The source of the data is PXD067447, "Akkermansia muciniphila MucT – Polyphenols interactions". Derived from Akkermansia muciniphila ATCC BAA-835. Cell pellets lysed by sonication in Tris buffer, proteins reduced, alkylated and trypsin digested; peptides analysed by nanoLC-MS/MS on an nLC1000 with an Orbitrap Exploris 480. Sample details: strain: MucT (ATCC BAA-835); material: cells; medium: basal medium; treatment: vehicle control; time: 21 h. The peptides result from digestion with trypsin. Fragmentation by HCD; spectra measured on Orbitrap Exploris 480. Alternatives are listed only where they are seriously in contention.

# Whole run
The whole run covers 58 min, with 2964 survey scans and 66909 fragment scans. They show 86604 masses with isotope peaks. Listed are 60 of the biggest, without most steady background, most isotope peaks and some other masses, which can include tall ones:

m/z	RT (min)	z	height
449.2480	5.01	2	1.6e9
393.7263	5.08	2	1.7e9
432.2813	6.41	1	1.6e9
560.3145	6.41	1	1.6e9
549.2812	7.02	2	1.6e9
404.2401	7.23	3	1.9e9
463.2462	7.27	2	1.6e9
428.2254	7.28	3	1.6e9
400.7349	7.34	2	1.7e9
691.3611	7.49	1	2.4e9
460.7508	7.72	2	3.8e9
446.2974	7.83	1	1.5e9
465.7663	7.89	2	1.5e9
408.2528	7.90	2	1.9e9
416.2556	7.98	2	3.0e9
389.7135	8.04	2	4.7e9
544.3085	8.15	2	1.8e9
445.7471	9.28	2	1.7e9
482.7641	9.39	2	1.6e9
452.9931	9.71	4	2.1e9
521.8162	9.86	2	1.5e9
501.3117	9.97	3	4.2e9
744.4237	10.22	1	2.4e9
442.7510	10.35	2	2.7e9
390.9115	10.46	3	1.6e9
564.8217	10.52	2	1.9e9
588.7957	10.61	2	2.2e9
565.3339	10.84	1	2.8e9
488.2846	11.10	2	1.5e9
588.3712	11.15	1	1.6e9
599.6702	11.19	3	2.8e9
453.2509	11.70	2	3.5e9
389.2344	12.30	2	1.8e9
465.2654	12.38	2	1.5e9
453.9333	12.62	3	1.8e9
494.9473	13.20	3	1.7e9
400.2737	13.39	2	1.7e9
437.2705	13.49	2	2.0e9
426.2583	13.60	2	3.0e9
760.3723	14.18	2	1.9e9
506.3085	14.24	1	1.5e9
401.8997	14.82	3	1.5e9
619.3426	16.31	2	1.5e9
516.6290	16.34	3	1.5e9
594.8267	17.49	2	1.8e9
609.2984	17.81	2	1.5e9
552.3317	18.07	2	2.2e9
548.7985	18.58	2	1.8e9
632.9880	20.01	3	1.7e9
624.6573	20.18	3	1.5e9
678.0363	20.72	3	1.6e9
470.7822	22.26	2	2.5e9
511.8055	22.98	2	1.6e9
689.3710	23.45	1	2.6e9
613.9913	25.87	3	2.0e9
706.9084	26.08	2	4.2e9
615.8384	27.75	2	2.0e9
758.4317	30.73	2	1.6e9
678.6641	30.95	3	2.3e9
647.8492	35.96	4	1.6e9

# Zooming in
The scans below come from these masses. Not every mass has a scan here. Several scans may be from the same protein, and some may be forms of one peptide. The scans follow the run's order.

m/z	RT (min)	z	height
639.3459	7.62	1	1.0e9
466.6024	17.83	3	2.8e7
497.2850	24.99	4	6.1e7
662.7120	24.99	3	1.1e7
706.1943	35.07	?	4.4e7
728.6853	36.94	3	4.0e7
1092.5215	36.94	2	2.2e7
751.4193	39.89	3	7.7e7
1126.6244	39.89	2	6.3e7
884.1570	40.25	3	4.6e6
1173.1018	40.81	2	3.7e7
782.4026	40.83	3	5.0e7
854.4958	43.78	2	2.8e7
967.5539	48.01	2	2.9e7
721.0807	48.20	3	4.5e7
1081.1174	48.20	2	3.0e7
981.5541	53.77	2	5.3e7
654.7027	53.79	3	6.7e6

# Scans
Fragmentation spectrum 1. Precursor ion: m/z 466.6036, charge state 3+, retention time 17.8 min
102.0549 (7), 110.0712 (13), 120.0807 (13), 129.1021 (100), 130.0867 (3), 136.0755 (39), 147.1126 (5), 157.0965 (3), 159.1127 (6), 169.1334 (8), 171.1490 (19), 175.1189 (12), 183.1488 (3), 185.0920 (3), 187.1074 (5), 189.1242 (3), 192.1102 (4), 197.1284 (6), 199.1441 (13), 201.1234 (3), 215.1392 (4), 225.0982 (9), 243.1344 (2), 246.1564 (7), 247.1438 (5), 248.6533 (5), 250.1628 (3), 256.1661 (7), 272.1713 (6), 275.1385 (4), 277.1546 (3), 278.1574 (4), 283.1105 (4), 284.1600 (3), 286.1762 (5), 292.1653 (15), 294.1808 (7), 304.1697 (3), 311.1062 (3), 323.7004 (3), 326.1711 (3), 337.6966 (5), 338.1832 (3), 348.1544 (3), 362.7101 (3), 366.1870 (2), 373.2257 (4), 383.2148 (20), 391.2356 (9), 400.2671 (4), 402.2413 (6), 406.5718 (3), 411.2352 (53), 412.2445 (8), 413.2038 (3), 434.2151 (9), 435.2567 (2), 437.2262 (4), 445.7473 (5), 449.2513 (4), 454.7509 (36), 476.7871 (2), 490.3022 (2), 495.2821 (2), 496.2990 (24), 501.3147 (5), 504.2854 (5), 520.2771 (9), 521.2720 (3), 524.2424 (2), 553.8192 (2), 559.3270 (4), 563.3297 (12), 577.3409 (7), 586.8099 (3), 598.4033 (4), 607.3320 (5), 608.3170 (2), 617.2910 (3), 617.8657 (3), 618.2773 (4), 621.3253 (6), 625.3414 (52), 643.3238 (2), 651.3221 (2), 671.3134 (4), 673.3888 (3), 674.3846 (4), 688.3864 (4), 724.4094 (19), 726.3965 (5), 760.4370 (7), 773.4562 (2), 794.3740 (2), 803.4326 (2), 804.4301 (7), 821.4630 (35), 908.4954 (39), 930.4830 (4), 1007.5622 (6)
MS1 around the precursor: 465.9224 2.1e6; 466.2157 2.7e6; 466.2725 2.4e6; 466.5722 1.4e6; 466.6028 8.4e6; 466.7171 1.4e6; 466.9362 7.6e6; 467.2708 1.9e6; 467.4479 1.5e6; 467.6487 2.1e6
Labelled peaks: 175.1189 = y1 +R | 246.1564 = y2 +A | 383.2148 = y3 +H | 192.1102 = y3++ | 496.2990 = y4 +L | 248.6533 = y4++ | 625.3414 = y5 +E | 724.4094 = y6 +V | 362.7101 = y6++ | 821.4630 = y7 +P | 411.2352 = y7++ | 908.4954 = y8 +S | 454.7509 = y8++ | 1007.5622 = y9 +V | 504.2854 = y9++ | 553.8192 = y10++ +V | 617.8657 = y11++ +K | 412.2445 = y11+++ | 292.1653 = b2 +YK | 391.2356 = b3 +V | 490.3022 = b4 +V | 674.3846 = b6 +SP | 337.6966 = b6++ | 773.4562 = b7 +V | 366.1870 = y3-NH3 | 607.3320 = y5-H2O | 608.3170 = y5-NH3 | 304.1697 = y5-H2O++ | 804.4301 = y7-NH3 | 445.7473 = y8-H2O++ | 495.2821 = y9-H2O++ | 275.1385 = b2-NH3 | 373.2257 = b3-H2O | 559.3270 = b5-H2O | 157.0965 = internal-SP-CO | 159.1127 = internal-VS-CO | 169.1334 = internal-PV-CO | 171.1490 = internal-VV-CO | 185.0920 = internal-SP | 187.1074 = internal-VS | 197.1284 = internal-PV | 199.1441 = internal-VV | 215.1392 = internal-EL-CO | 243.1344 = internal-EL | 284.1600 = internal-VSP | 286.1762 = internal-VVS | 326.1711 = internal-PVE | 413.2038 = internal-SPVE | 102.0549 = immonium E | 110.0712 = immonium H | 136.0755 = immonium Y
Call: YKVVSPVELHAR
P(correct): 99%
Source protein: Glutamine synthetase catalytic region (Amuc_1258, B2URJ8)
Probable second peptide in the scan: SHLEGFYYKPR (3+, m/z 466.24): 225.0982 = b2 | 272.1713 = y2 | 338.1832 = b3 | 400.2671 = y3 | 524.2424 = b5 | 563.3297 = y4 | 671.3134 = b6 | 726.3965 = y5 | 930.4830 = y7

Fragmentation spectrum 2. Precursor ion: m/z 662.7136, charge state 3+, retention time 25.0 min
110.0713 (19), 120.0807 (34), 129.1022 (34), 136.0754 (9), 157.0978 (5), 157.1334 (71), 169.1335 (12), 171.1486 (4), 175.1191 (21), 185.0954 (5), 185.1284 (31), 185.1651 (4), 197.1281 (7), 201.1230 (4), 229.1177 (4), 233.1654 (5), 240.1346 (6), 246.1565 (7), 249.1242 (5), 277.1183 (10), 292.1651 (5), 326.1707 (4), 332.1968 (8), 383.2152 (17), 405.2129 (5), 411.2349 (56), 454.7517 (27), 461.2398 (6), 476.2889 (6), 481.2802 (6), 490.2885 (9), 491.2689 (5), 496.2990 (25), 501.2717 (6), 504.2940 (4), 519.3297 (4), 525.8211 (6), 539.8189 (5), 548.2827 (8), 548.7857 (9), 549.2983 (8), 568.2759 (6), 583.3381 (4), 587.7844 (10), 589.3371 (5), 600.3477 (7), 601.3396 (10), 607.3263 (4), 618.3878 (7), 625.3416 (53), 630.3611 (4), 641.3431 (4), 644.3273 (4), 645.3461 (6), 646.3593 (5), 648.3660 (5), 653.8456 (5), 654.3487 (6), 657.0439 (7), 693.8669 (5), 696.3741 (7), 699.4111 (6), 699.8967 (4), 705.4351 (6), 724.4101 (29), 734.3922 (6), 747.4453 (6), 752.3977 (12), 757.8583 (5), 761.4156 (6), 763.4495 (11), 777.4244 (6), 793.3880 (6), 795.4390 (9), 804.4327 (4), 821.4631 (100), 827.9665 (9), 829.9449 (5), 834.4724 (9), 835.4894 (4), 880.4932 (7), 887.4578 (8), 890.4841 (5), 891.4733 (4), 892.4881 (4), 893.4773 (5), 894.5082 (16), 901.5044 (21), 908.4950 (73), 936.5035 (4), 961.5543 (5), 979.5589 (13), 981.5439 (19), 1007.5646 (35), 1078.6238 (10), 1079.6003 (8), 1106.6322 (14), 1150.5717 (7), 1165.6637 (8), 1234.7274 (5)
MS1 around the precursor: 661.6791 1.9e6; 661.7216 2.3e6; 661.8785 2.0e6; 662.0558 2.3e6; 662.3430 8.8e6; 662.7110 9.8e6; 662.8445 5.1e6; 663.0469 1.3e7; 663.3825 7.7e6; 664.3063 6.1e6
Against scan 1, the neutral mass is about 588.33 Da heavier. Shared peaks include that scan's y4, y5, y6, y7, y7++, y8, y8++ and y9. Shifted by that mass: that scan's b2 to 880.4932 (b7 here), b3 to 979.5589 (b8 here), b4 to 1078.6238 (b9 here).
Labelled peaks: 175.1191 = y1 +R | 246.1565 = y2 +A | 383.2152 = y3 +H | 496.2990 = y4 +L | 625.3416 = y5 +E | 724.4101 = y6 +V | 821.4631 = y7 +P | 411.2349 = y7++ | 908.4950 = y8 +S | 454.7517 = y8++ | 1007.5646 = y9 +V | 1106.6322 = y10 +V | 1234.7274 = y11 +K | 763.4495 = y13++ +KY | 827.9665 = y14++ +E | 901.5044 = y15++ +F | 601.3396 = y15+++ | 185.1284 = b2 +AL | 332.1968 = b3 +F | 461.2398 = b4 +E | 589.3371 = b5 +K | 752.3977 = b6 +Y | 880.4932 = b7 +K | 979.5589 = b8 +V | 490.2885 = b8++ | 1078.6238 = b9 +V | 539.8189 = b9++ | 1165.6637 = b10 +S | 583.3381 = b10++ | 607.3263 = y5-H2O | 804.4327 = y7-NH3 | 890.4841 = y8-H2O | 891.4733 = y8-NH3 | 734.3922 = b6-H2O | 961.5543 = b8-H2O | 481.2802 = b8-H2O++ | 157.1334 = a2 | 169.1335 = internal-PV-CO | 197.1281 = internal-PV | 201.1230 = internal-VE-CO | 229.1177 = internal-VE | 249.1242 = internal-FE-CO | 277.1183 = internal-FE | 292.1651 = internal-KY | 326.1707 = internal-PVE | 405.2129 = internal-FEK | 519.3297 = internal-KYKV | 568.2759 = internal-FEKY | 110.0713 = immonium H | 120.0807 = immonium F | 136.0754 = immonium Y
Call: ALFEKYKVVSPVELHAR
P(correct): 99%
Source protein: Glutamine synthetase catalytic region (Amuc_1258, B2URJ8)

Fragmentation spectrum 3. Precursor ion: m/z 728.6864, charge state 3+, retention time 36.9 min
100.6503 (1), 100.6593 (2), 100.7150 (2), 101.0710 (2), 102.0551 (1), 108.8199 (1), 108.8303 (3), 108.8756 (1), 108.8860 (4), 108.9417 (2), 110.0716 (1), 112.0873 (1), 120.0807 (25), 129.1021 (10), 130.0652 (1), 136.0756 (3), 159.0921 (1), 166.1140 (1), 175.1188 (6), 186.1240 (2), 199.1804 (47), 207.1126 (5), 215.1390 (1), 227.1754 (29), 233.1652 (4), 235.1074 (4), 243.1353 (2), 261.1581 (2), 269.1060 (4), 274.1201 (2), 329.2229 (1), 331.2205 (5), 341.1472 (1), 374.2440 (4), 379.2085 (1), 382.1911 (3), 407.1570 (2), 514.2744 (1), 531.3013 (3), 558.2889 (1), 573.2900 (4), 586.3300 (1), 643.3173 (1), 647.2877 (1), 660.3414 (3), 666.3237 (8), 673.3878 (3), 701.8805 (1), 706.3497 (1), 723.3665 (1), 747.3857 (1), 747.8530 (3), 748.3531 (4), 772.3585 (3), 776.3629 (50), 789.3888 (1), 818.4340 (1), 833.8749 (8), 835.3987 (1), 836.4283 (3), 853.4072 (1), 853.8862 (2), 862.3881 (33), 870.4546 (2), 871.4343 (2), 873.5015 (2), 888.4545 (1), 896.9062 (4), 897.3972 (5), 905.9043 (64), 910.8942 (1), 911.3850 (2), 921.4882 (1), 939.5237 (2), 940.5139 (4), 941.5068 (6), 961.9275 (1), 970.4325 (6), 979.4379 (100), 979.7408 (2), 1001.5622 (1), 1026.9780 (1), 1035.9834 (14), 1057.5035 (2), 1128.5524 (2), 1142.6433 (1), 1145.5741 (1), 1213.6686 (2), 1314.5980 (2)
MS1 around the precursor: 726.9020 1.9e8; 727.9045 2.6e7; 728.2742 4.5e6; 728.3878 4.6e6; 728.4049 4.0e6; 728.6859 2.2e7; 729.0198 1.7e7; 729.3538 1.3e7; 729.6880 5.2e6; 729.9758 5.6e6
Labelled peaks: 175.1188 = y1 +R | 331.2205 = y2 +R | 166.1140 = y2++ | 531.3013 = y4 +AE | 660.3414 = y5 +E | 789.3888 = y6 +E | 888.4545 = y7 +V | 1145.5741 = y9 +AW | 573.2900 = y9++ | 666.3237 = y11++ +GE | 747.8530 = y12++ +Y | 776.3629 = y13++ +G | 833.8749 = y14++ +D | 862.3881 = y15++ +G | 905.9043 = y16++ +S | 979.4379 = y17++ +F | 1035.9834 = y18++ +L | 227.1754 = b2 +IL | 374.2440 = b3 +F | 853.4072 = b8 | 514.2744 = y4-NH3 | 643.3173 = y5-NH3 | 772.3585 = y6-NH3 | 871.4343 = y7-NH3 | 1057.5035 = y8-NH3 | 1128.5524 = y9-NH3 | 1314.5980 = y11-NH3 | 896.9062 = y16-H2O++ | 897.3972 = y16-NH3++ | 970.4325 = y17-H2O++ | 1026.9780 = y18-H2O++ | 835.3987 = b8-H2O | 199.1804 = a2 | 207.1126 = internal-FS-CO | 233.1652 = internal-LF-CO | 235.1074 = internal-FS | 261.1581 = internal-LF | 407.1570 = internal-FSGD | 102.0551 = immonium E | 112.0873 = immonium R-NH3 | 120.0807 = immonium F | 136.0756 = immonium Y | 159.0921 = immonium W | 748.3531 = y12++ isotope
Call: ILFSGDGYGEAWVEEAERR
P(correct): 99%
Source protein: Glutamine synthetase catalytic region (Amuc_1258, B2URJ8)

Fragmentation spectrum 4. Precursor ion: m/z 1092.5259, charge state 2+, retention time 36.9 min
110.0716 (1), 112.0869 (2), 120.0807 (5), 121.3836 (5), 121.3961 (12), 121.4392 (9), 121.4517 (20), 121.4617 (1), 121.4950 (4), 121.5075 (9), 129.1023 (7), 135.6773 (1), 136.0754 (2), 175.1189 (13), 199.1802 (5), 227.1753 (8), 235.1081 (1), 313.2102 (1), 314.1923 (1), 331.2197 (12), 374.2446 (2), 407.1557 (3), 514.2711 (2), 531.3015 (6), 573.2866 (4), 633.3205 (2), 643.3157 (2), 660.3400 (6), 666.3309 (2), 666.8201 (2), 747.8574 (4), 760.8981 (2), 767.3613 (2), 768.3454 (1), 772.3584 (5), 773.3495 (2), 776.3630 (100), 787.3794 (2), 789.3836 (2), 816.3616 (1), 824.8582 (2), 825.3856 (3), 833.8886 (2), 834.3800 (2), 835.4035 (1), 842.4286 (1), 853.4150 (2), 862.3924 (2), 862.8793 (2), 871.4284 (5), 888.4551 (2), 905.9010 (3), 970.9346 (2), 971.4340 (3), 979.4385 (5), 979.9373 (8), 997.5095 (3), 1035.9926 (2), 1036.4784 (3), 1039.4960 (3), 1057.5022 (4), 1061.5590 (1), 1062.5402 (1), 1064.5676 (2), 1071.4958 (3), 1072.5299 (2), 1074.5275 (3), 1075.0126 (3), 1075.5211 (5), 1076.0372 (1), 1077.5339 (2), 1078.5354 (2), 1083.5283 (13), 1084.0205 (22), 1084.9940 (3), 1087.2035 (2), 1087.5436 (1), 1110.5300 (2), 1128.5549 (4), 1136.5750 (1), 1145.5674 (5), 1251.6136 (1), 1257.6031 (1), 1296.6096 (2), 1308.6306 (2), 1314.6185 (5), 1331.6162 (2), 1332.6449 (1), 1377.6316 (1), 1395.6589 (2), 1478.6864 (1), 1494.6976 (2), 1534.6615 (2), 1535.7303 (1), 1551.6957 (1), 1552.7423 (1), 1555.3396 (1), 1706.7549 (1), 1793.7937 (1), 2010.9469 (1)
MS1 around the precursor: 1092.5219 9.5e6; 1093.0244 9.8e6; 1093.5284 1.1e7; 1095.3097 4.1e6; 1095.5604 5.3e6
The same neutral mass as scan 3, in a different charge state and at about the same time. The peaks in common include scan 3's y11++, y12++, y13++, y14++, y15++, y16++, y17++ and y18++.
Labelled peaks: 175.1189 = y1 +R | 331.2197 = y2 +R | 531.3015 = y4 +AE | 660.3400 = y5 +E | 789.3836 = y6 +E | 888.4551 = y7 +V | 1074.5275 = y8 +W | 1145.5674 = y9 +A | 573.2866 = y9++ | 1331.6162 = y11 +GE | 666.3309 = y11++ | 1494.6976 = y12 +Y | 747.8574 = y12++ | 1551.6957 = y13 +G | 776.3630 = y13++ | 833.8886 = y14++ +D | 862.3924 = y15++ +G | 905.9010 = y16++ +S | 979.4385 = y17++ +F | 1035.9926 = y18++ +L | 227.1753 = b2 +IL | 374.2446 = b3 +F | 633.3205 = b6 +SGD | 853.4150 = b8 +GY | 1110.5300 = b11 +GEA | 1296.6096 = b12 +W | 1395.6589 = b13 +V | 313.2102 = y2-H2O | 314.1923 = y2-NH3 | 514.2711 = y4-NH3 | 643.3157 = y5-NH3 | 772.3584 = y6-NH3 | 871.4284 = y7-NH3 | 1057.5022 = y8-NH3 | 1128.5549 = y9-NH3 | 1257.6031 = y10-NH3 | 1314.6185 = y11-NH3 | 1534.6615 = y13-NH3 | 767.3613 = y13-H2O++ | 824.8582 = y14-H2O++ | 1793.7937 = y16-NH3 | 970.9346 = y17-NH3++ | 835.4035 = b8-H2O | 1377.6316 = b13-H2O | 1706.7549 = b16-H2O | 199.1802 = a2 | 1083.5283 = p-H2O++ | 1084.0205 = p-NH3++ | 235.1081 = internal-FS | 407.1557 = internal-FSGD | 112.0869 = immonium R-NH3 | 120.0807 = immonium F | 136.0754 = immonium Y | 971.4340 = y17-NH3++ isotope | 979.9373 = y17++ isotope
Call: ILFSGDGYGEAWVEEAERR
P(correct): 99%
Source protein: Glutamine synthetase catalytic region (Amuc_1258, B2URJ8)

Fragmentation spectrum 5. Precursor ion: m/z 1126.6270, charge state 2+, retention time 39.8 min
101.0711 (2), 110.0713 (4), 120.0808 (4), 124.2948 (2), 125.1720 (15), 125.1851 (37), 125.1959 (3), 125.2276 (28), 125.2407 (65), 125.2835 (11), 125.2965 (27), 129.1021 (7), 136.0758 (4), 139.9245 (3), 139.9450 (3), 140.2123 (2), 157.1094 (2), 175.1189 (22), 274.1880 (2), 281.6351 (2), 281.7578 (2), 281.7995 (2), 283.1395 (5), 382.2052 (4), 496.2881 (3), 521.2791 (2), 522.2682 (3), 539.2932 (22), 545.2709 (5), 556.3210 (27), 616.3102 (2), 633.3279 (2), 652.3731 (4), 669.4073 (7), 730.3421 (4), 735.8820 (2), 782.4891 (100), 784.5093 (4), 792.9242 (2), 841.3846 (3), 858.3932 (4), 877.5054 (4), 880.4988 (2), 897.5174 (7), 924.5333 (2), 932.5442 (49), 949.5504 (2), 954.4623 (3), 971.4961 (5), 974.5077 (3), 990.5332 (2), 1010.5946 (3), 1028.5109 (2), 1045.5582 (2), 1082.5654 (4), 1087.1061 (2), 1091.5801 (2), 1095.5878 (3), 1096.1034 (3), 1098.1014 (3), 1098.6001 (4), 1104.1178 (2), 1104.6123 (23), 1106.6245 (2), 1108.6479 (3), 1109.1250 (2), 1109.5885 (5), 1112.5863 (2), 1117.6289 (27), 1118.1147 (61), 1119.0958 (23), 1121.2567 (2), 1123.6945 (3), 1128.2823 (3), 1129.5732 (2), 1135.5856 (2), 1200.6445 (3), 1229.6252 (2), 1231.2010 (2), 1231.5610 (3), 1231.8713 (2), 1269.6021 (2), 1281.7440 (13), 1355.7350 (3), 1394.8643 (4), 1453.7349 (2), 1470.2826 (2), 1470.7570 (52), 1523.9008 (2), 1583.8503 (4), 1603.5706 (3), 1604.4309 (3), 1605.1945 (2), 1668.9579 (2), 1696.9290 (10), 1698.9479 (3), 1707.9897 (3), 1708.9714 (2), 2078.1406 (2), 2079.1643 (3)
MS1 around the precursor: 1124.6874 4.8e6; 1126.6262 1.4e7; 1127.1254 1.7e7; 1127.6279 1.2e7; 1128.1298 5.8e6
Labelled peaks: 175.1189 = y1 +R | 274.1880 = y2 +V | 556.3210 = y5 +PGQ | 669.4073 = y6 +L | 782.4891 = y7 +I | 897.5174 = y8 +D | 1010.5946 = y9 +L | 1123.6945 = y10 +L | 1281.7440 = y12 +GT | 1394.8643 = y13 +I | 1707.9897 = y16 +ANQ | 932.5442 = y17++ +R | 545.2709 = b5 | 616.3102 = b6 +A | 730.3421 = b7 +N | 858.3932 = b8 +Q | 971.4961 = b9 +I | 1028.5109 = b10 +G | 1129.5732 = b11 +T | 1355.7350 = b13 +LL | 1470.7570 = b14 +D | 735.8820 = b14++ | 1583.8503 = b15 +I | 1696.9290 = b16 +L | 2078.1406 = b20 | 157.1094 = y1-H2O | 539.2932 = y5-NH3 | 652.3731 = y6-NH3 | 880.4988 = y8-NH3 | 841.3846 = b8-NH3 | 954.4623 = b9-NH3 | 1453.7349 = b14-NH3 | 1117.6289 = p-H2O++ | 1118.1147 = p-NH3++ | 283.1395 = internal-PGQ | 101.0711 = immonium Q
Call: ATTDRANQIGTLLDILPGQVR
P(correct): 99%
Source protein: Glutamine synthetase catalytic region (Amuc_1258, B2URJ8)

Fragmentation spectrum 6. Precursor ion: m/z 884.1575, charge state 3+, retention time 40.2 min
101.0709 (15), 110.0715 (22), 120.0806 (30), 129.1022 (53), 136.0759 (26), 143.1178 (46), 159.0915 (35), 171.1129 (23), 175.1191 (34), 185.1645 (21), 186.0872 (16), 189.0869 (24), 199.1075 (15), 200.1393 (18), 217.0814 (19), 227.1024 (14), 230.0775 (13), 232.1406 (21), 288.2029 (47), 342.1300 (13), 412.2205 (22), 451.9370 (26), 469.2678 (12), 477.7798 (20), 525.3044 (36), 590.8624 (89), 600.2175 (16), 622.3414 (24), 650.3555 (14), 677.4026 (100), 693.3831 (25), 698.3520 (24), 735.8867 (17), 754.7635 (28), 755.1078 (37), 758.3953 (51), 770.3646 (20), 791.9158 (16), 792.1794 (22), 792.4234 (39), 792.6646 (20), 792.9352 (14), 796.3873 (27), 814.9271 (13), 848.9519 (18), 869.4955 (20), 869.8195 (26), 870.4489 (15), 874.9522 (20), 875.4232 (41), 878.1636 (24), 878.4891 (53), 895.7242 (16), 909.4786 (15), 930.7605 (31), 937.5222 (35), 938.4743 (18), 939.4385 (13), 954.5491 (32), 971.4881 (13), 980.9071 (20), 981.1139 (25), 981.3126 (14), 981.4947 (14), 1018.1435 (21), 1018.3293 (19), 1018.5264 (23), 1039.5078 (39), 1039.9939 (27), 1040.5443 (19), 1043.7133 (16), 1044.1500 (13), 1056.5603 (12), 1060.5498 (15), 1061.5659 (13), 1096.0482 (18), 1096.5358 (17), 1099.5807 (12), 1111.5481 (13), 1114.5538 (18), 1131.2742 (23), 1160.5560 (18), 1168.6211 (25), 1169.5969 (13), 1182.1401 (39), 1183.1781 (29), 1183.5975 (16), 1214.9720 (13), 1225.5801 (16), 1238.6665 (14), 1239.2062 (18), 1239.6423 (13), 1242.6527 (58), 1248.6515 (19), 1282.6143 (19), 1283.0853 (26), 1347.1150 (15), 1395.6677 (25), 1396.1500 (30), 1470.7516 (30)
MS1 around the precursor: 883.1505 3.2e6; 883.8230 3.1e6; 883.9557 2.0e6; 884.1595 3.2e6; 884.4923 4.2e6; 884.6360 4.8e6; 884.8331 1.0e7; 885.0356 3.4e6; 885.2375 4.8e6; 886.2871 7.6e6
Against scan 5, the neutral mass is about 398.21 Da heavier. Recurring here: that scan's b9, b14, b14++ and y1. Shifted by that mass: scan 5's y5 to 954.5491 (y8 here).
Labelled peaks: 175.1191 = y1 +R | 288.2029 = y2 +L | 954.5491 = y8 | 477.7798 = y8++ | 590.8624 = y10++ +IL | 971.4881 = b9 | 1242.6527 = b12 +GTL | 1470.7516 = b14 +LD | 735.8867 = b14++ | 792.4234 = b15++ +I | 848.9519 = b16++ +L | 1182.1401 = b22++ | 1238.6665 = b23++ +L | 937.5222 = y8-NH3 | 469.2678 = y8-NH3++ | 525.3044 = y9-H2O++ | 1111.5481 = b11-H2O | 878.1636 = p-H2O+++ | 878.4891 = p-NH3+++ | 101.0709 = immonium Q
Call: ATTDRANQIGTLLDILPGQVRELR
P(correct): 90%
Source protein: Glutamine synthetase catalytic region (Amuc_1258, B2URJ8)

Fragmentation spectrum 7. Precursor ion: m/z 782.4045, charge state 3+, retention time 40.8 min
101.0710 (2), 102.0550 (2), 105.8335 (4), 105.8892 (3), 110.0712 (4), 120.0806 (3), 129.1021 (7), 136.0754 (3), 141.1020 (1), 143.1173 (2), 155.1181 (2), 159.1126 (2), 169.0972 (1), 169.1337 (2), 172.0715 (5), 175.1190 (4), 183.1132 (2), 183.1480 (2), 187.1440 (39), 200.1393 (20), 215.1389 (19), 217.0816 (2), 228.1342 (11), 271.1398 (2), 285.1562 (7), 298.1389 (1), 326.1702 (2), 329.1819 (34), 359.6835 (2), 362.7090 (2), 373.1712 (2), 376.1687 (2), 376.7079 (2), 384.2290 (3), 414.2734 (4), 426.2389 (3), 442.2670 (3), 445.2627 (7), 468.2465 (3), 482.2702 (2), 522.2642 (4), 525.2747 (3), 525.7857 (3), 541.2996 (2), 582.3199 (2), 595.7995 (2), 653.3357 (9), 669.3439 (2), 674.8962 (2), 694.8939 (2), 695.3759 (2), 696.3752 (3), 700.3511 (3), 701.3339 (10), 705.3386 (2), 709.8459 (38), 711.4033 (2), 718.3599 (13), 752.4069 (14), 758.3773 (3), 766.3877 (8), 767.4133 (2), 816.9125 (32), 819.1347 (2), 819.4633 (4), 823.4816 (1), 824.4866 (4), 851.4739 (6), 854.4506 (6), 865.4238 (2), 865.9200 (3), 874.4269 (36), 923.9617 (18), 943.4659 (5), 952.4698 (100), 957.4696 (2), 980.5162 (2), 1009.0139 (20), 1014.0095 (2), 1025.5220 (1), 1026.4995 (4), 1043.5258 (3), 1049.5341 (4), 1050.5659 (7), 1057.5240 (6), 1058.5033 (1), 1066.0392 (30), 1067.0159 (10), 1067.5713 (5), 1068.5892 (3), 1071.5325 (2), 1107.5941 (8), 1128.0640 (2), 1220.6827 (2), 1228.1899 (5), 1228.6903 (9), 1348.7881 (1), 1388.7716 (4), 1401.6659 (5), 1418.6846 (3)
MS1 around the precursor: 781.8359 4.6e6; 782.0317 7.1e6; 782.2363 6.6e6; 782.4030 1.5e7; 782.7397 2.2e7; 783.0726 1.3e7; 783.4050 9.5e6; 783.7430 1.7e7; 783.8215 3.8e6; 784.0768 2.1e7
Labelled peaks: 175.1190 = y1 +R | 445.2627 = y3 +RN | 718.3599 = y6 +ASD | 359.6835 = y6++ | 1043.5258 = y9 +PLD | 522.2642 = y9++ | 595.7995 = y10++ +F | 1418.6846 = y12 +PM | 709.8459 = y12++ | 766.3877 = y13++ +L | 816.9125 = y14++ +T | 874.4269 = y15++ +D | 923.9617 = y16++ +V | 952.4698 = y17++ +G | 1009.0139 = y18++ +I | 1066.0392 = y19++ +N | 215.1389 = b2 +TI | 329.1819 = b3 +N | 442.2670 = b4 +I | 700.3511 = y6-H2O | 701.3339 = y6-NH3 | 1025.5220 = y9-H2O | 1026.4995 = y9-NH3 | 1401.6659 = y12-NH3 | 865.4238 = y15-H2O++ | 865.9200 = y15-NH3++ | 943.4659 = y17-H2O++ | 1057.5240 = y19-NH3++ | 695.3759 = b7-H2O | 187.1440 = a2 | 414.2734 = a4 | 200.1393 = internal-IN-CO | 217.0816 = internal-DT | 228.1342 = internal-IN | 285.1562 = internal-NIG | 326.1702 = internal-PLD | 373.1712 = internal-GVDT | 376.1687 = internal-PMF | 120.0806 = immonium F
Call: TINIGVDTLPMFPLDASDRNR
P(correct): 99%
Source protein: Glutamine synthetase catalytic region (Amuc_1258, B2URJ8)

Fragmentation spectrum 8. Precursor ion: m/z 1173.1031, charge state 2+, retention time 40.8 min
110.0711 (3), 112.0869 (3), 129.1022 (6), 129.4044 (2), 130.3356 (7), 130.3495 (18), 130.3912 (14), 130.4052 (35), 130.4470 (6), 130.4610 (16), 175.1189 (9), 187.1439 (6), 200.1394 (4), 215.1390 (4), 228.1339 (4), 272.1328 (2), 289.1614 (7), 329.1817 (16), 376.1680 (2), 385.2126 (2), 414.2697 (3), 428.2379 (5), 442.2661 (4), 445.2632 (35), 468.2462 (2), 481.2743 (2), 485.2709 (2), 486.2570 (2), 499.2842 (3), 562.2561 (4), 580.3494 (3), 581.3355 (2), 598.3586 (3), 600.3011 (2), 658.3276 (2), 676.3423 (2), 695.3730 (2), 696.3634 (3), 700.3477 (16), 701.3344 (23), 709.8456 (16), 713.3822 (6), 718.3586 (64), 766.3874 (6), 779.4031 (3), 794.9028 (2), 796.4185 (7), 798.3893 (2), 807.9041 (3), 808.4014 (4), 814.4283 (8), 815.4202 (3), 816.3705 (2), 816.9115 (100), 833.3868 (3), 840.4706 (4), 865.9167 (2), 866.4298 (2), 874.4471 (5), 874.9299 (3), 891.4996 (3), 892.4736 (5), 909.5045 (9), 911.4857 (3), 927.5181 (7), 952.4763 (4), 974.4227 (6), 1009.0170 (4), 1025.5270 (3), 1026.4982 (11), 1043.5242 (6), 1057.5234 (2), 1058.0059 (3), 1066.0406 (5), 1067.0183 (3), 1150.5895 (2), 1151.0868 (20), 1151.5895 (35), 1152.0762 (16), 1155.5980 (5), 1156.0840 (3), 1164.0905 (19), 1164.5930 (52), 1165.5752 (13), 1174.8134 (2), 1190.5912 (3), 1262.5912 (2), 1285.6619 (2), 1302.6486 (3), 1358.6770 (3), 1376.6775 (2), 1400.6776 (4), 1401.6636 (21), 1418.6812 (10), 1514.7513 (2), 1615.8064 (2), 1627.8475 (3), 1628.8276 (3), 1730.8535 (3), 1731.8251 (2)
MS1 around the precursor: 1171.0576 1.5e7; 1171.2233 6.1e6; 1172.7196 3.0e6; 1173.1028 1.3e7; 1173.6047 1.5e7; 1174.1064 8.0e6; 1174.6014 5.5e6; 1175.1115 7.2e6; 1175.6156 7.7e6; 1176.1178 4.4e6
The same neutral mass as scan 7, at another charge and at about the same time. The peaks in common include that scan's y9, y12, y12++, y13++, y14++, y17++, y18++ and y19++.
Labelled peaks: 175.1189 = y1 +R | 289.1614 = y2 +N | 445.2632 = y3 +R | 718.3586 = y6 +ASD | 833.3868 = y7 +D | 1043.5242 = y9 +PL | 1190.5912 = y10 +F | 1418.6812 = y12 +PM | 709.8456 = y12++ | 766.3874 = y13++ +L | 816.9115 = y14++ +T | 952.4763 = y17++ +GVD | 1009.0170 = y18++ +I | 1066.0406 = y19++ +N | 215.1390 = b2 +TI | 329.1817 = b3 +N | 442.2661 = b4 +I | 499.2842 = b5 +G | 598.3586 = b6 +V | 713.3822 = b7 +D | 814.4283 = b8 +T | 927.5181 = b9 +L | 1155.5980 = b11 +PM | 1627.8475 = b15 | 272.1328 = y2-NH3 | 428.2379 = y3-NH3 | 700.3477 = y6-H2O | 701.3344 = y6-NH3 | 1026.4982 = y9-NH3 | 1400.6776 = y12-H2O | 1401.6636 = y12-NH3 | 1514.7513 = y13-NH3 | 807.9041 = y14-H2O++ | 808.4014 = y14-NH3++ | 865.9167 = y15-NH3++ | 1057.5234 = y19-NH3++ | 481.2743 = b5-H2O | 580.3494 = b6-H2O | 695.3730 = b7-H2O | 796.4185 = b8-H2O | 909.5045 = b9-H2O | 187.1439 = a2 | 414.2697 = a4 | 1164.0905 = p-H2O++ | 1164.5930 = p-NH3++ | 200.1394 = internal-IN-CO | 228.1339 = internal-IN | 376.1680 = internal-PMF | 112.0869 = immonium R-NH3
Call: TINIGVDTLPMFPLDASDRNR
P(correct): 99%
Source protein: Glutamine synthetase catalytic region (Amuc_1258, B2URJ8)

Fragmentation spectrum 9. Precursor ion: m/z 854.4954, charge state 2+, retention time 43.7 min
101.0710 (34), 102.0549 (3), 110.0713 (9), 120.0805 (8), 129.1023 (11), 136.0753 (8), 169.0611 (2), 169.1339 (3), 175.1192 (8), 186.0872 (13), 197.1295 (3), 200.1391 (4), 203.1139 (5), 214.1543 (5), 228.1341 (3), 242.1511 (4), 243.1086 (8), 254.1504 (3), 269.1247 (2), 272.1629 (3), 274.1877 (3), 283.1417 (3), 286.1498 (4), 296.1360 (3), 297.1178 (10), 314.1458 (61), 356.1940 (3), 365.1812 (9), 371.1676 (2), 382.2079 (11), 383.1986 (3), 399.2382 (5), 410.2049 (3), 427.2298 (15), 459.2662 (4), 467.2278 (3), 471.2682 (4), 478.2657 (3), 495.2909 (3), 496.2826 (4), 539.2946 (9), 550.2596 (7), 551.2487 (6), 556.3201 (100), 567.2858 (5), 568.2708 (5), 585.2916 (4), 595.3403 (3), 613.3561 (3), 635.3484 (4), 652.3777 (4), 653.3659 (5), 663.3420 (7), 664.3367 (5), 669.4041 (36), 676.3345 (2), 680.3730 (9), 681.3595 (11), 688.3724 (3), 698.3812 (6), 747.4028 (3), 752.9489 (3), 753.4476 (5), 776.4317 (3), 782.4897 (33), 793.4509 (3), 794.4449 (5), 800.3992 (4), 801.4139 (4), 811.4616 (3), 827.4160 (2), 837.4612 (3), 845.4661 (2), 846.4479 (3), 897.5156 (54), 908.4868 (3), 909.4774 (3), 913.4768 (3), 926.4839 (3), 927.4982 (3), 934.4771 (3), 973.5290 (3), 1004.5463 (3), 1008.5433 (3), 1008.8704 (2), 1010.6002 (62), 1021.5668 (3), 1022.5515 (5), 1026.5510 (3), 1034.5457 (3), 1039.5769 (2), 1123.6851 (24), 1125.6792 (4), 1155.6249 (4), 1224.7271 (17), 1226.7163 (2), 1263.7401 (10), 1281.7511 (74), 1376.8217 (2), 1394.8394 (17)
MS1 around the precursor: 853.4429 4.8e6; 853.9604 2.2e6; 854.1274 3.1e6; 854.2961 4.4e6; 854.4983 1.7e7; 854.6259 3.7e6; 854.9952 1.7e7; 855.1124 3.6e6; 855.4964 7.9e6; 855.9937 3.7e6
Compared with scan 5, the neutral mass is about 544.26 Da lighter. The peaks in common include scan 5's y5, y6, y7, y8, y9, y10, y12 and y13. Shifted by that mass: that scan's b9 to 427.2298 (b4 here), b13 to 811.4616 (b8 here), b14 to 926.4839 (b9 here), b15 to 1039.5769 (b10 here).
Labelled peaks: 175.1192 = y1 +R | 274.1877 = y2 +V | 459.2662 = y4 +GQ | 556.3201 = y5 +P | 669.4041 = y6 +L | 782.4897 = y7 +I | 897.5156 = y8 +D | 1010.6002 = y9 +L | 1123.6851 = y10 +L | 1224.7271 = y11 +T | 1281.7511 = y12 +G | 1394.8394 = y13 +I | 186.0872 = b2 +AN | 314.1458 = b3 +Q | 427.2298 = b4 +I | 585.2916 = b6 +GT | 698.3812 = b7 +L | 811.4616 = b8 +L | 926.4839 = b9 +D | 1039.5769 = b10 +I | 539.2946 = y5-NH3 | 652.3777 = y6-NH3 | 1263.7401 = y12-H2O | 1376.8217 = y13-H2O | 752.9489 = y14-H2O++ | 169.0611 = b2-NH3 | 296.1360 = b3-H2O | 297.1178 = b3-NH3 | 410.2049 = b4-NH3 | 467.2278 = b5-NH3 | 567.2858 = b6-H2O | 568.2708 = b6-NH3 | 680.3730 = b7-H2O | 681.3595 = b7-NH3 | 793.4509 = b8-H2O | 794.4449 = b8-NH3 | 908.4868 = b9-H2O | 909.4774 = b9-NH3 | 1021.5668 = b10-H2O | 1022.5515 = b10-NH3 | 286.1498 = a3 | 399.2382 = a4 | 200.1391 = internal-QV-CO | 214.1543 = internal-QI-CO | 228.1341 = internal-QV | 242.1511 = internal-QI | 243.1086 = internal-NQ | 254.1504 = internal-IGT-H2O | 272.1629 = internal-IGT | 283.1417 = internal-PGQ | 356.1940 = internal-NQI | 382.2079 = internal-PGQV | 101.0710 = immonium Q | 753.4476 = y14-H2O++ isotope
Call: ANQIGTLLDILPGQVR
P(correct): 99%
Source protein: Glutamine synthetase catalytic region (Amuc_1258, B2URJ8)

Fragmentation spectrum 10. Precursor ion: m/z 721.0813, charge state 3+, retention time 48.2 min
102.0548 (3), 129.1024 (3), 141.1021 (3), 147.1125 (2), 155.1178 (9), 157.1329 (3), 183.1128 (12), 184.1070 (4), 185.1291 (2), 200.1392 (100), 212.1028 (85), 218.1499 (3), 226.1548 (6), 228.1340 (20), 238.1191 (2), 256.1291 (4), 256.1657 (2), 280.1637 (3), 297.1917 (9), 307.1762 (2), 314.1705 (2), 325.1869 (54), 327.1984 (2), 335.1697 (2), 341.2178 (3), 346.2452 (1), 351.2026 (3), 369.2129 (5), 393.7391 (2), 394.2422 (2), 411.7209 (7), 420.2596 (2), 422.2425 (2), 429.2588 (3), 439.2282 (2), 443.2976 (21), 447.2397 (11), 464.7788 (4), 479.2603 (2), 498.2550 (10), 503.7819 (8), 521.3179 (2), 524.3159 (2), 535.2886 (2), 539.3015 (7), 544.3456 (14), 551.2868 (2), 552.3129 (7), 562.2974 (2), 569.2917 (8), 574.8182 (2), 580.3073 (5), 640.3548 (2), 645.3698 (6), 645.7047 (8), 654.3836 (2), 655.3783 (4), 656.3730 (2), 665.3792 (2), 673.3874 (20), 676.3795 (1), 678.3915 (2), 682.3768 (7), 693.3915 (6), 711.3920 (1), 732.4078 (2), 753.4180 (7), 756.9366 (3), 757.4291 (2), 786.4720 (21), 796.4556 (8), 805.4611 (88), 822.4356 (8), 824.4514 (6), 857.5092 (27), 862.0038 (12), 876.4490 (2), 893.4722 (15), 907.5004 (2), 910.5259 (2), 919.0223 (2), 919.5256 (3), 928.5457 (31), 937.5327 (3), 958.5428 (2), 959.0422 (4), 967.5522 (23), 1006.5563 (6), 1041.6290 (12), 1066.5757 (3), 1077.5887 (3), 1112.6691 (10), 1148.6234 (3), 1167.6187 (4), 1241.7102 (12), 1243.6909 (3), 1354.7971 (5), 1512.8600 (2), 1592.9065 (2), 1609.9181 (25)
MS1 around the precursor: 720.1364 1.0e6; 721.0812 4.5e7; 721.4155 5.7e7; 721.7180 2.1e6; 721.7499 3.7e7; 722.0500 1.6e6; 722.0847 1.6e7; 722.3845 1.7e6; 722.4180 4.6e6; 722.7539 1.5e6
Labelled peaks: 147.1125 = y1 +K | 218.1499 = y2 +A | 346.2452 = y3 +K | 443.2976 = y4 +P | 544.3456 = y5 +T | 673.3874 = y6 +E | 786.4720 = y7 +L | 393.7391 = y7++ | 857.5092 = y8 +A | 429.2588 = y8++ | 928.5457 = y9 +A | 464.7788 = y9++ | 1041.6290 = y10 +L | 521.3179 = y10++ | 1112.6691 = y11 +A | 1241.7102 = y12 +E | 1354.7971 = y13 +I | 1512.8600 = y15 +GT | 756.9366 = y15++ | 1609.9181 = y16 +P | 805.4611 = y16++ | 862.0038 = y17++ +I | 919.0223 = y18++ +N | 967.5522 = y19++ +P | 645.3698 = y19+++ | 228.1340 = b2 +NL | 325.1869 = b3 +P | 439.2282 = b4 +N | 552.3129 = b5 +I | 129.1024 = y1-H2O | 655.3783 = y6-H2O | 796.4556 = y16-H2O++ | 958.5428 = y19-H2O++ | 959.0422 = y19-NH3++ | 307.1762 = b3-H2O | 535.2886 = b5-NH3 | 200.1392 = a2 | 297.1917 = a3 | 524.3159 = a5 | 157.1329 = internal-AL-CO | 184.1070 = internal-PN-CO | 185.1291 = internal-AL | 212.1028 = internal-PN | 226.1548 = internal-PK | 238.1191 = internal-PGT-H2O | 256.1291 = internal-PGT | 256.1657 = internal-ALA | 314.1705 = internal-IEA | 369.2129 = internal-IPGT | 422.2425 = internal-PNIP | 479.2603 = internal-PNIPG | 498.2550 = internal-PGTIE | 569.2917 = internal-PGTIEA | 580.3073 = internal-PNIPGT | 102.0548 = immonium E | 645.7047 = y19+++ isotope | 919.5256 = y18++ isotope
Call: NLPNIPGTIEALAALETPKAK
P(correct): 99%
Source protein: Glutamine synthetase catalytic region (Amuc_1258, B2URJ8)

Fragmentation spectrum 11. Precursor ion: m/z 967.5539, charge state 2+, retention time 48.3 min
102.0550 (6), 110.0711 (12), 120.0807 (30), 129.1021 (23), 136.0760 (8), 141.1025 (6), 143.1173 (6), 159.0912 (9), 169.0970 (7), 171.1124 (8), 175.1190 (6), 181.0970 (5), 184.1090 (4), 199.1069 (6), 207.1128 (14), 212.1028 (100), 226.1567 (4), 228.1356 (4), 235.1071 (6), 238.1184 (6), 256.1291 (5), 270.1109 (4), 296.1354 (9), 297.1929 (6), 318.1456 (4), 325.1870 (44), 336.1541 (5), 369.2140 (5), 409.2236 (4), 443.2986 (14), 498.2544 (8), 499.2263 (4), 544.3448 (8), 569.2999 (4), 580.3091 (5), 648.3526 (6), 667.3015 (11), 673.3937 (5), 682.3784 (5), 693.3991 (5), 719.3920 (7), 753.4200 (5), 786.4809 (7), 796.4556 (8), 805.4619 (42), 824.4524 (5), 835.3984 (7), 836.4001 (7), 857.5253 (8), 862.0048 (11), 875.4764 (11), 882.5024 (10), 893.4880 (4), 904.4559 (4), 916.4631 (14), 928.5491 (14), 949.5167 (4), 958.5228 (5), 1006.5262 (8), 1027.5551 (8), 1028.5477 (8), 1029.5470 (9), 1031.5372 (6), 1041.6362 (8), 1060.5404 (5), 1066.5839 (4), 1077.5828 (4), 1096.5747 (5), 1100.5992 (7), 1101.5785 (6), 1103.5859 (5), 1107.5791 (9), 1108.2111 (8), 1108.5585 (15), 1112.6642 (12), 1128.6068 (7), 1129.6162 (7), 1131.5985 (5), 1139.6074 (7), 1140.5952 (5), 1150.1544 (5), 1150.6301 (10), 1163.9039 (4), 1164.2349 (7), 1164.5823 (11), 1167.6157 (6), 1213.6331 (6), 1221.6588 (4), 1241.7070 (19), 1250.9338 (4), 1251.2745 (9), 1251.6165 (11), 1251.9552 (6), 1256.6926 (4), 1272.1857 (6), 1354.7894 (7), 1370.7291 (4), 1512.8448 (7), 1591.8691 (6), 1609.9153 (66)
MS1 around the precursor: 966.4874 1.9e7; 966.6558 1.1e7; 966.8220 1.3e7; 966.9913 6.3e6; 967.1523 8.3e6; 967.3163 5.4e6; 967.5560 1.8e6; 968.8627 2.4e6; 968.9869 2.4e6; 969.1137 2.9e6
Against scan 10, the neutral mass is about 227.13 Da lighter. Shared peaks include scan 10's y10, y11, y12, y13, y15, y16, y16++ and y17++. Shifted by that mass: that scan's b4 to 212.1028 (b2 here), b5 to 325.1870 (b3 here).
Labelled peaks: 443.2986 = y4 | 544.3448 = y5 +T | 673.3937 = y6 +E | 786.4809 = y7 +L | 857.5253 = y8 +A | 928.5491 = y9 +A | 1041.6362 = y10 +L | 1112.6642 = y11 +A | 1241.7070 = y12 +E | 1354.7894 = y13 +I | 1512.8448 = y15 +GT | 1609.9153 = y16 +P | 805.4619 = y16++ | 862.0048 = y17++ +I | 212.1028 = b2 +PN | 325.1870 = b3 +I | 580.3091 = b6 +PGT | 693.3991 = b7 +I | 893.4880 = b9 +EA | 1077.5828 = b11 +LA | 129.1021 = y1-H2O | 796.4556 = y16-H2O++ | 875.4764 = b9-H2O | 1131.5985 = b12-NH3 | 184.1090 = a2 | 297.1929 = a3 | 171.1124 = internal-TP-CO | 181.0970 = internal-TP-H2O | 199.1069 = internal-TP | 226.1567 = internal-PK | 228.1356 = internal-NI | 238.1184 = internal-PGT-H2O | 256.1291 = internal-PGT | 369.2140 = internal-IPGT | 498.2544 = internal-PGTIE | 102.0550 = immonium E
Call: PNIPGTIEALAALETPKAK
P(correct): 99%
Source protein: Glutamine synthetase catalytic region (Amuc_1258, B2URJ8)

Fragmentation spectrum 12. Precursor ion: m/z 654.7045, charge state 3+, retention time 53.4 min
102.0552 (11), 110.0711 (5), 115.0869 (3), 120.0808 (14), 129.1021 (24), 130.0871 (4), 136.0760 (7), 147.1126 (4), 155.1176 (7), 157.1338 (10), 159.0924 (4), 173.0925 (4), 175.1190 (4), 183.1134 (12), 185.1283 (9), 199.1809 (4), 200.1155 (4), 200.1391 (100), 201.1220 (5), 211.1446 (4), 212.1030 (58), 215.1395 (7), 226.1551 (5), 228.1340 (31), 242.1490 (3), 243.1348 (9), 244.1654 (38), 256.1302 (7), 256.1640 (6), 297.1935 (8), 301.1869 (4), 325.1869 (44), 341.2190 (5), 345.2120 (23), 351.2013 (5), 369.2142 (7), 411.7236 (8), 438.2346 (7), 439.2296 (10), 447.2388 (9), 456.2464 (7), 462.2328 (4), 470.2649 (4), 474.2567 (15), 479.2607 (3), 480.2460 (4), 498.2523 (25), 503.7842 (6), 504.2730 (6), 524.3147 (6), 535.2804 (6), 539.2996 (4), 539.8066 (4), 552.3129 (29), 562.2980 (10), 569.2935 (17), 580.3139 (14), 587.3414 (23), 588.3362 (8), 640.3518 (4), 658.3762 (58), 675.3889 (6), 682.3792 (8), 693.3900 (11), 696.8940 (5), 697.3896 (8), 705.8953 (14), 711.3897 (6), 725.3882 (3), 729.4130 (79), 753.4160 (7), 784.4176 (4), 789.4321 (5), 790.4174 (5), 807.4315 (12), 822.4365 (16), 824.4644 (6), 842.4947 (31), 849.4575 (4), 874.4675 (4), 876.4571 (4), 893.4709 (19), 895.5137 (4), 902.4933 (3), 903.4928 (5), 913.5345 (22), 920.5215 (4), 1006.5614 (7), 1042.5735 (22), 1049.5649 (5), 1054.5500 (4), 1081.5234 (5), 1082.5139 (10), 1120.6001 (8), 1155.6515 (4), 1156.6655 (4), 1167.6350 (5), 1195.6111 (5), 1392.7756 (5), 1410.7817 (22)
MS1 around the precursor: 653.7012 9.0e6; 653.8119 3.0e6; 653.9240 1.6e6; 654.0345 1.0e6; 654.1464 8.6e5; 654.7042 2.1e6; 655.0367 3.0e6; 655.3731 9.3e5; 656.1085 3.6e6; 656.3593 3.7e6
Against scan 10, the neutral mass is about 199.13 Da lighter. The peaks in common include scan 10's b2, b3, b4, b5 and y1. Moved by the same mass: that scan's y4 to 244.1654 (y2 here), y5 to 345.2120 (y3 here), y6 to 474.2567 (y4 here), y7 to 587.3414 (y5 here), y8 to 658.3762 (y6 here).
Labelled peaks: 147.1126 = y1 +K | 244.1654 = y2 +P | 345.2120 = y3 +T | 474.2567 = y4 +E | 587.3414 = y5 +L | 658.3762 = y6 +A | 729.4130 = y7 +A | 842.4947 = y8 +L | 913.5345 = y9 +A | 1042.5735 = y10 +E | 1155.6515 = y11 +I | 1410.7817 = y14 +PGT | 705.8953 = y14++ | 228.1340 = b2 +NL | 325.1869 = b3 +P | 439.2296 = b4 +N | 552.3129 = b5 +I | 807.4315 = b8 +PGT | 920.5215 = b9 +I | 1049.5649 = b10 +E | 1120.6001 = b11 +A | 129.1021 = y1-H2O | 130.0871 = y1-NH3 | 226.1551 = y2-H2O | 456.2464 = y4-H2O | 1392.7756 = y14-H2O | 696.8940 = y14-H2O++ | 789.4321 = b8-H2O | 903.4928 = b9-NH3 | 200.1391 = a2 | 297.1935 = a3 | 524.3147 = a5 | 157.1338 = internal-AL-CO | 185.1283 = internal-AL | 211.1446 = internal-LP | 212.1030 = internal-PN | 215.1395 = internal-TI | 243.1348 = internal-IE | 256.1302 = internal-PGT | 256.1640 = internal-ALA | 369.2142 = internal-IPGT | 479.2607 = internal-PNIPG | 498.2523 = internal-PGTIE | 569.2935 = internal-PGTIEA | 102.0552 = immonium E | 697.3896 = y14-H2O++ isotope
Call: NLPNIPGTIEALAALETPK
P(correct): 99%
Source protein: Glutamine synthetase catalytic region (Amuc_1258, B2URJ8)

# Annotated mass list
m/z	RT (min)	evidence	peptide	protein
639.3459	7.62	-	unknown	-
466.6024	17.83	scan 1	YKVVSPVELHAR	Glutamine synthetase catalytic region (B2URJ8)
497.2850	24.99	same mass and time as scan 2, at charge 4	ALFEKYKVVSPVELHAR	Glutamine synthetase catalytic region (B2URJ8)
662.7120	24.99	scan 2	ALFEKYKVVSPVELHAR	Glutamine synthetase catalytic region (B2URJ8)
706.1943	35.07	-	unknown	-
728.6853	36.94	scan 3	ILFSGDGYGEAWVEEAERR	Glutamine synthetase catalytic region (B2URJ8)
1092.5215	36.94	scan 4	ILFSGDGYGEAWVEEAERR	Glutamine synthetase catalytic region (B2URJ8)
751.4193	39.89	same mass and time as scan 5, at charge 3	ATTDRANQIGTLLDILPGQVR	Glutamine synthetase catalytic region (B2URJ8)
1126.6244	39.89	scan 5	ATTDRANQIGTLLDILPGQVR	Glutamine synthetase catalytic region (B2URJ8)
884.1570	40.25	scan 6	ATTDRANQIGTLLDILPGQVRELR	Glutamine synthetase catalytic region (B2URJ8)
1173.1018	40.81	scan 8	TINIGVDTLPMFPLDASDRNR	Glutamine synthetase catalytic region (B2URJ8)
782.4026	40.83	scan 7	TINIGVDTLPMFPLDASDRNR	Glutamine synthetase catalytic region (B2URJ8)
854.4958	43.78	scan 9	ANQIGTLLDILPGQVR	Glutamine synthetase catalytic region (B2URJ8)
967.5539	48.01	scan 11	PNIPGTIEALAALETPKAK	Glutamine synthetase catalytic region (B2URJ8)
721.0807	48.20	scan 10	NLPNIPGTIEALAALETPKAK	Glutamine synthetase catalytic region (B2URJ8)
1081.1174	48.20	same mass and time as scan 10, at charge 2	NLPNIPGTIEALAALETPKAK	Glutamine synthetase catalytic region (B2URJ8)
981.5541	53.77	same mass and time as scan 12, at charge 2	NLPNIPGTIEALAALETPK	Glutamine synthetase catalytic region (B2URJ8)
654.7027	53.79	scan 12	NLPNIPGTIEALAALETPK	Glutamine synthetase catalytic region (B2URJ8)

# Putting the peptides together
- Scans 1, 2, 3, 4, 5, 6, 7, 8, 9, 10, 11 and 12: 10 peptides of Glutamine synthetase catalytic region (Amuc_1258, B2URJ8). These scans cover residues 431-451, 523-579 and 635-658 of its 703 residues.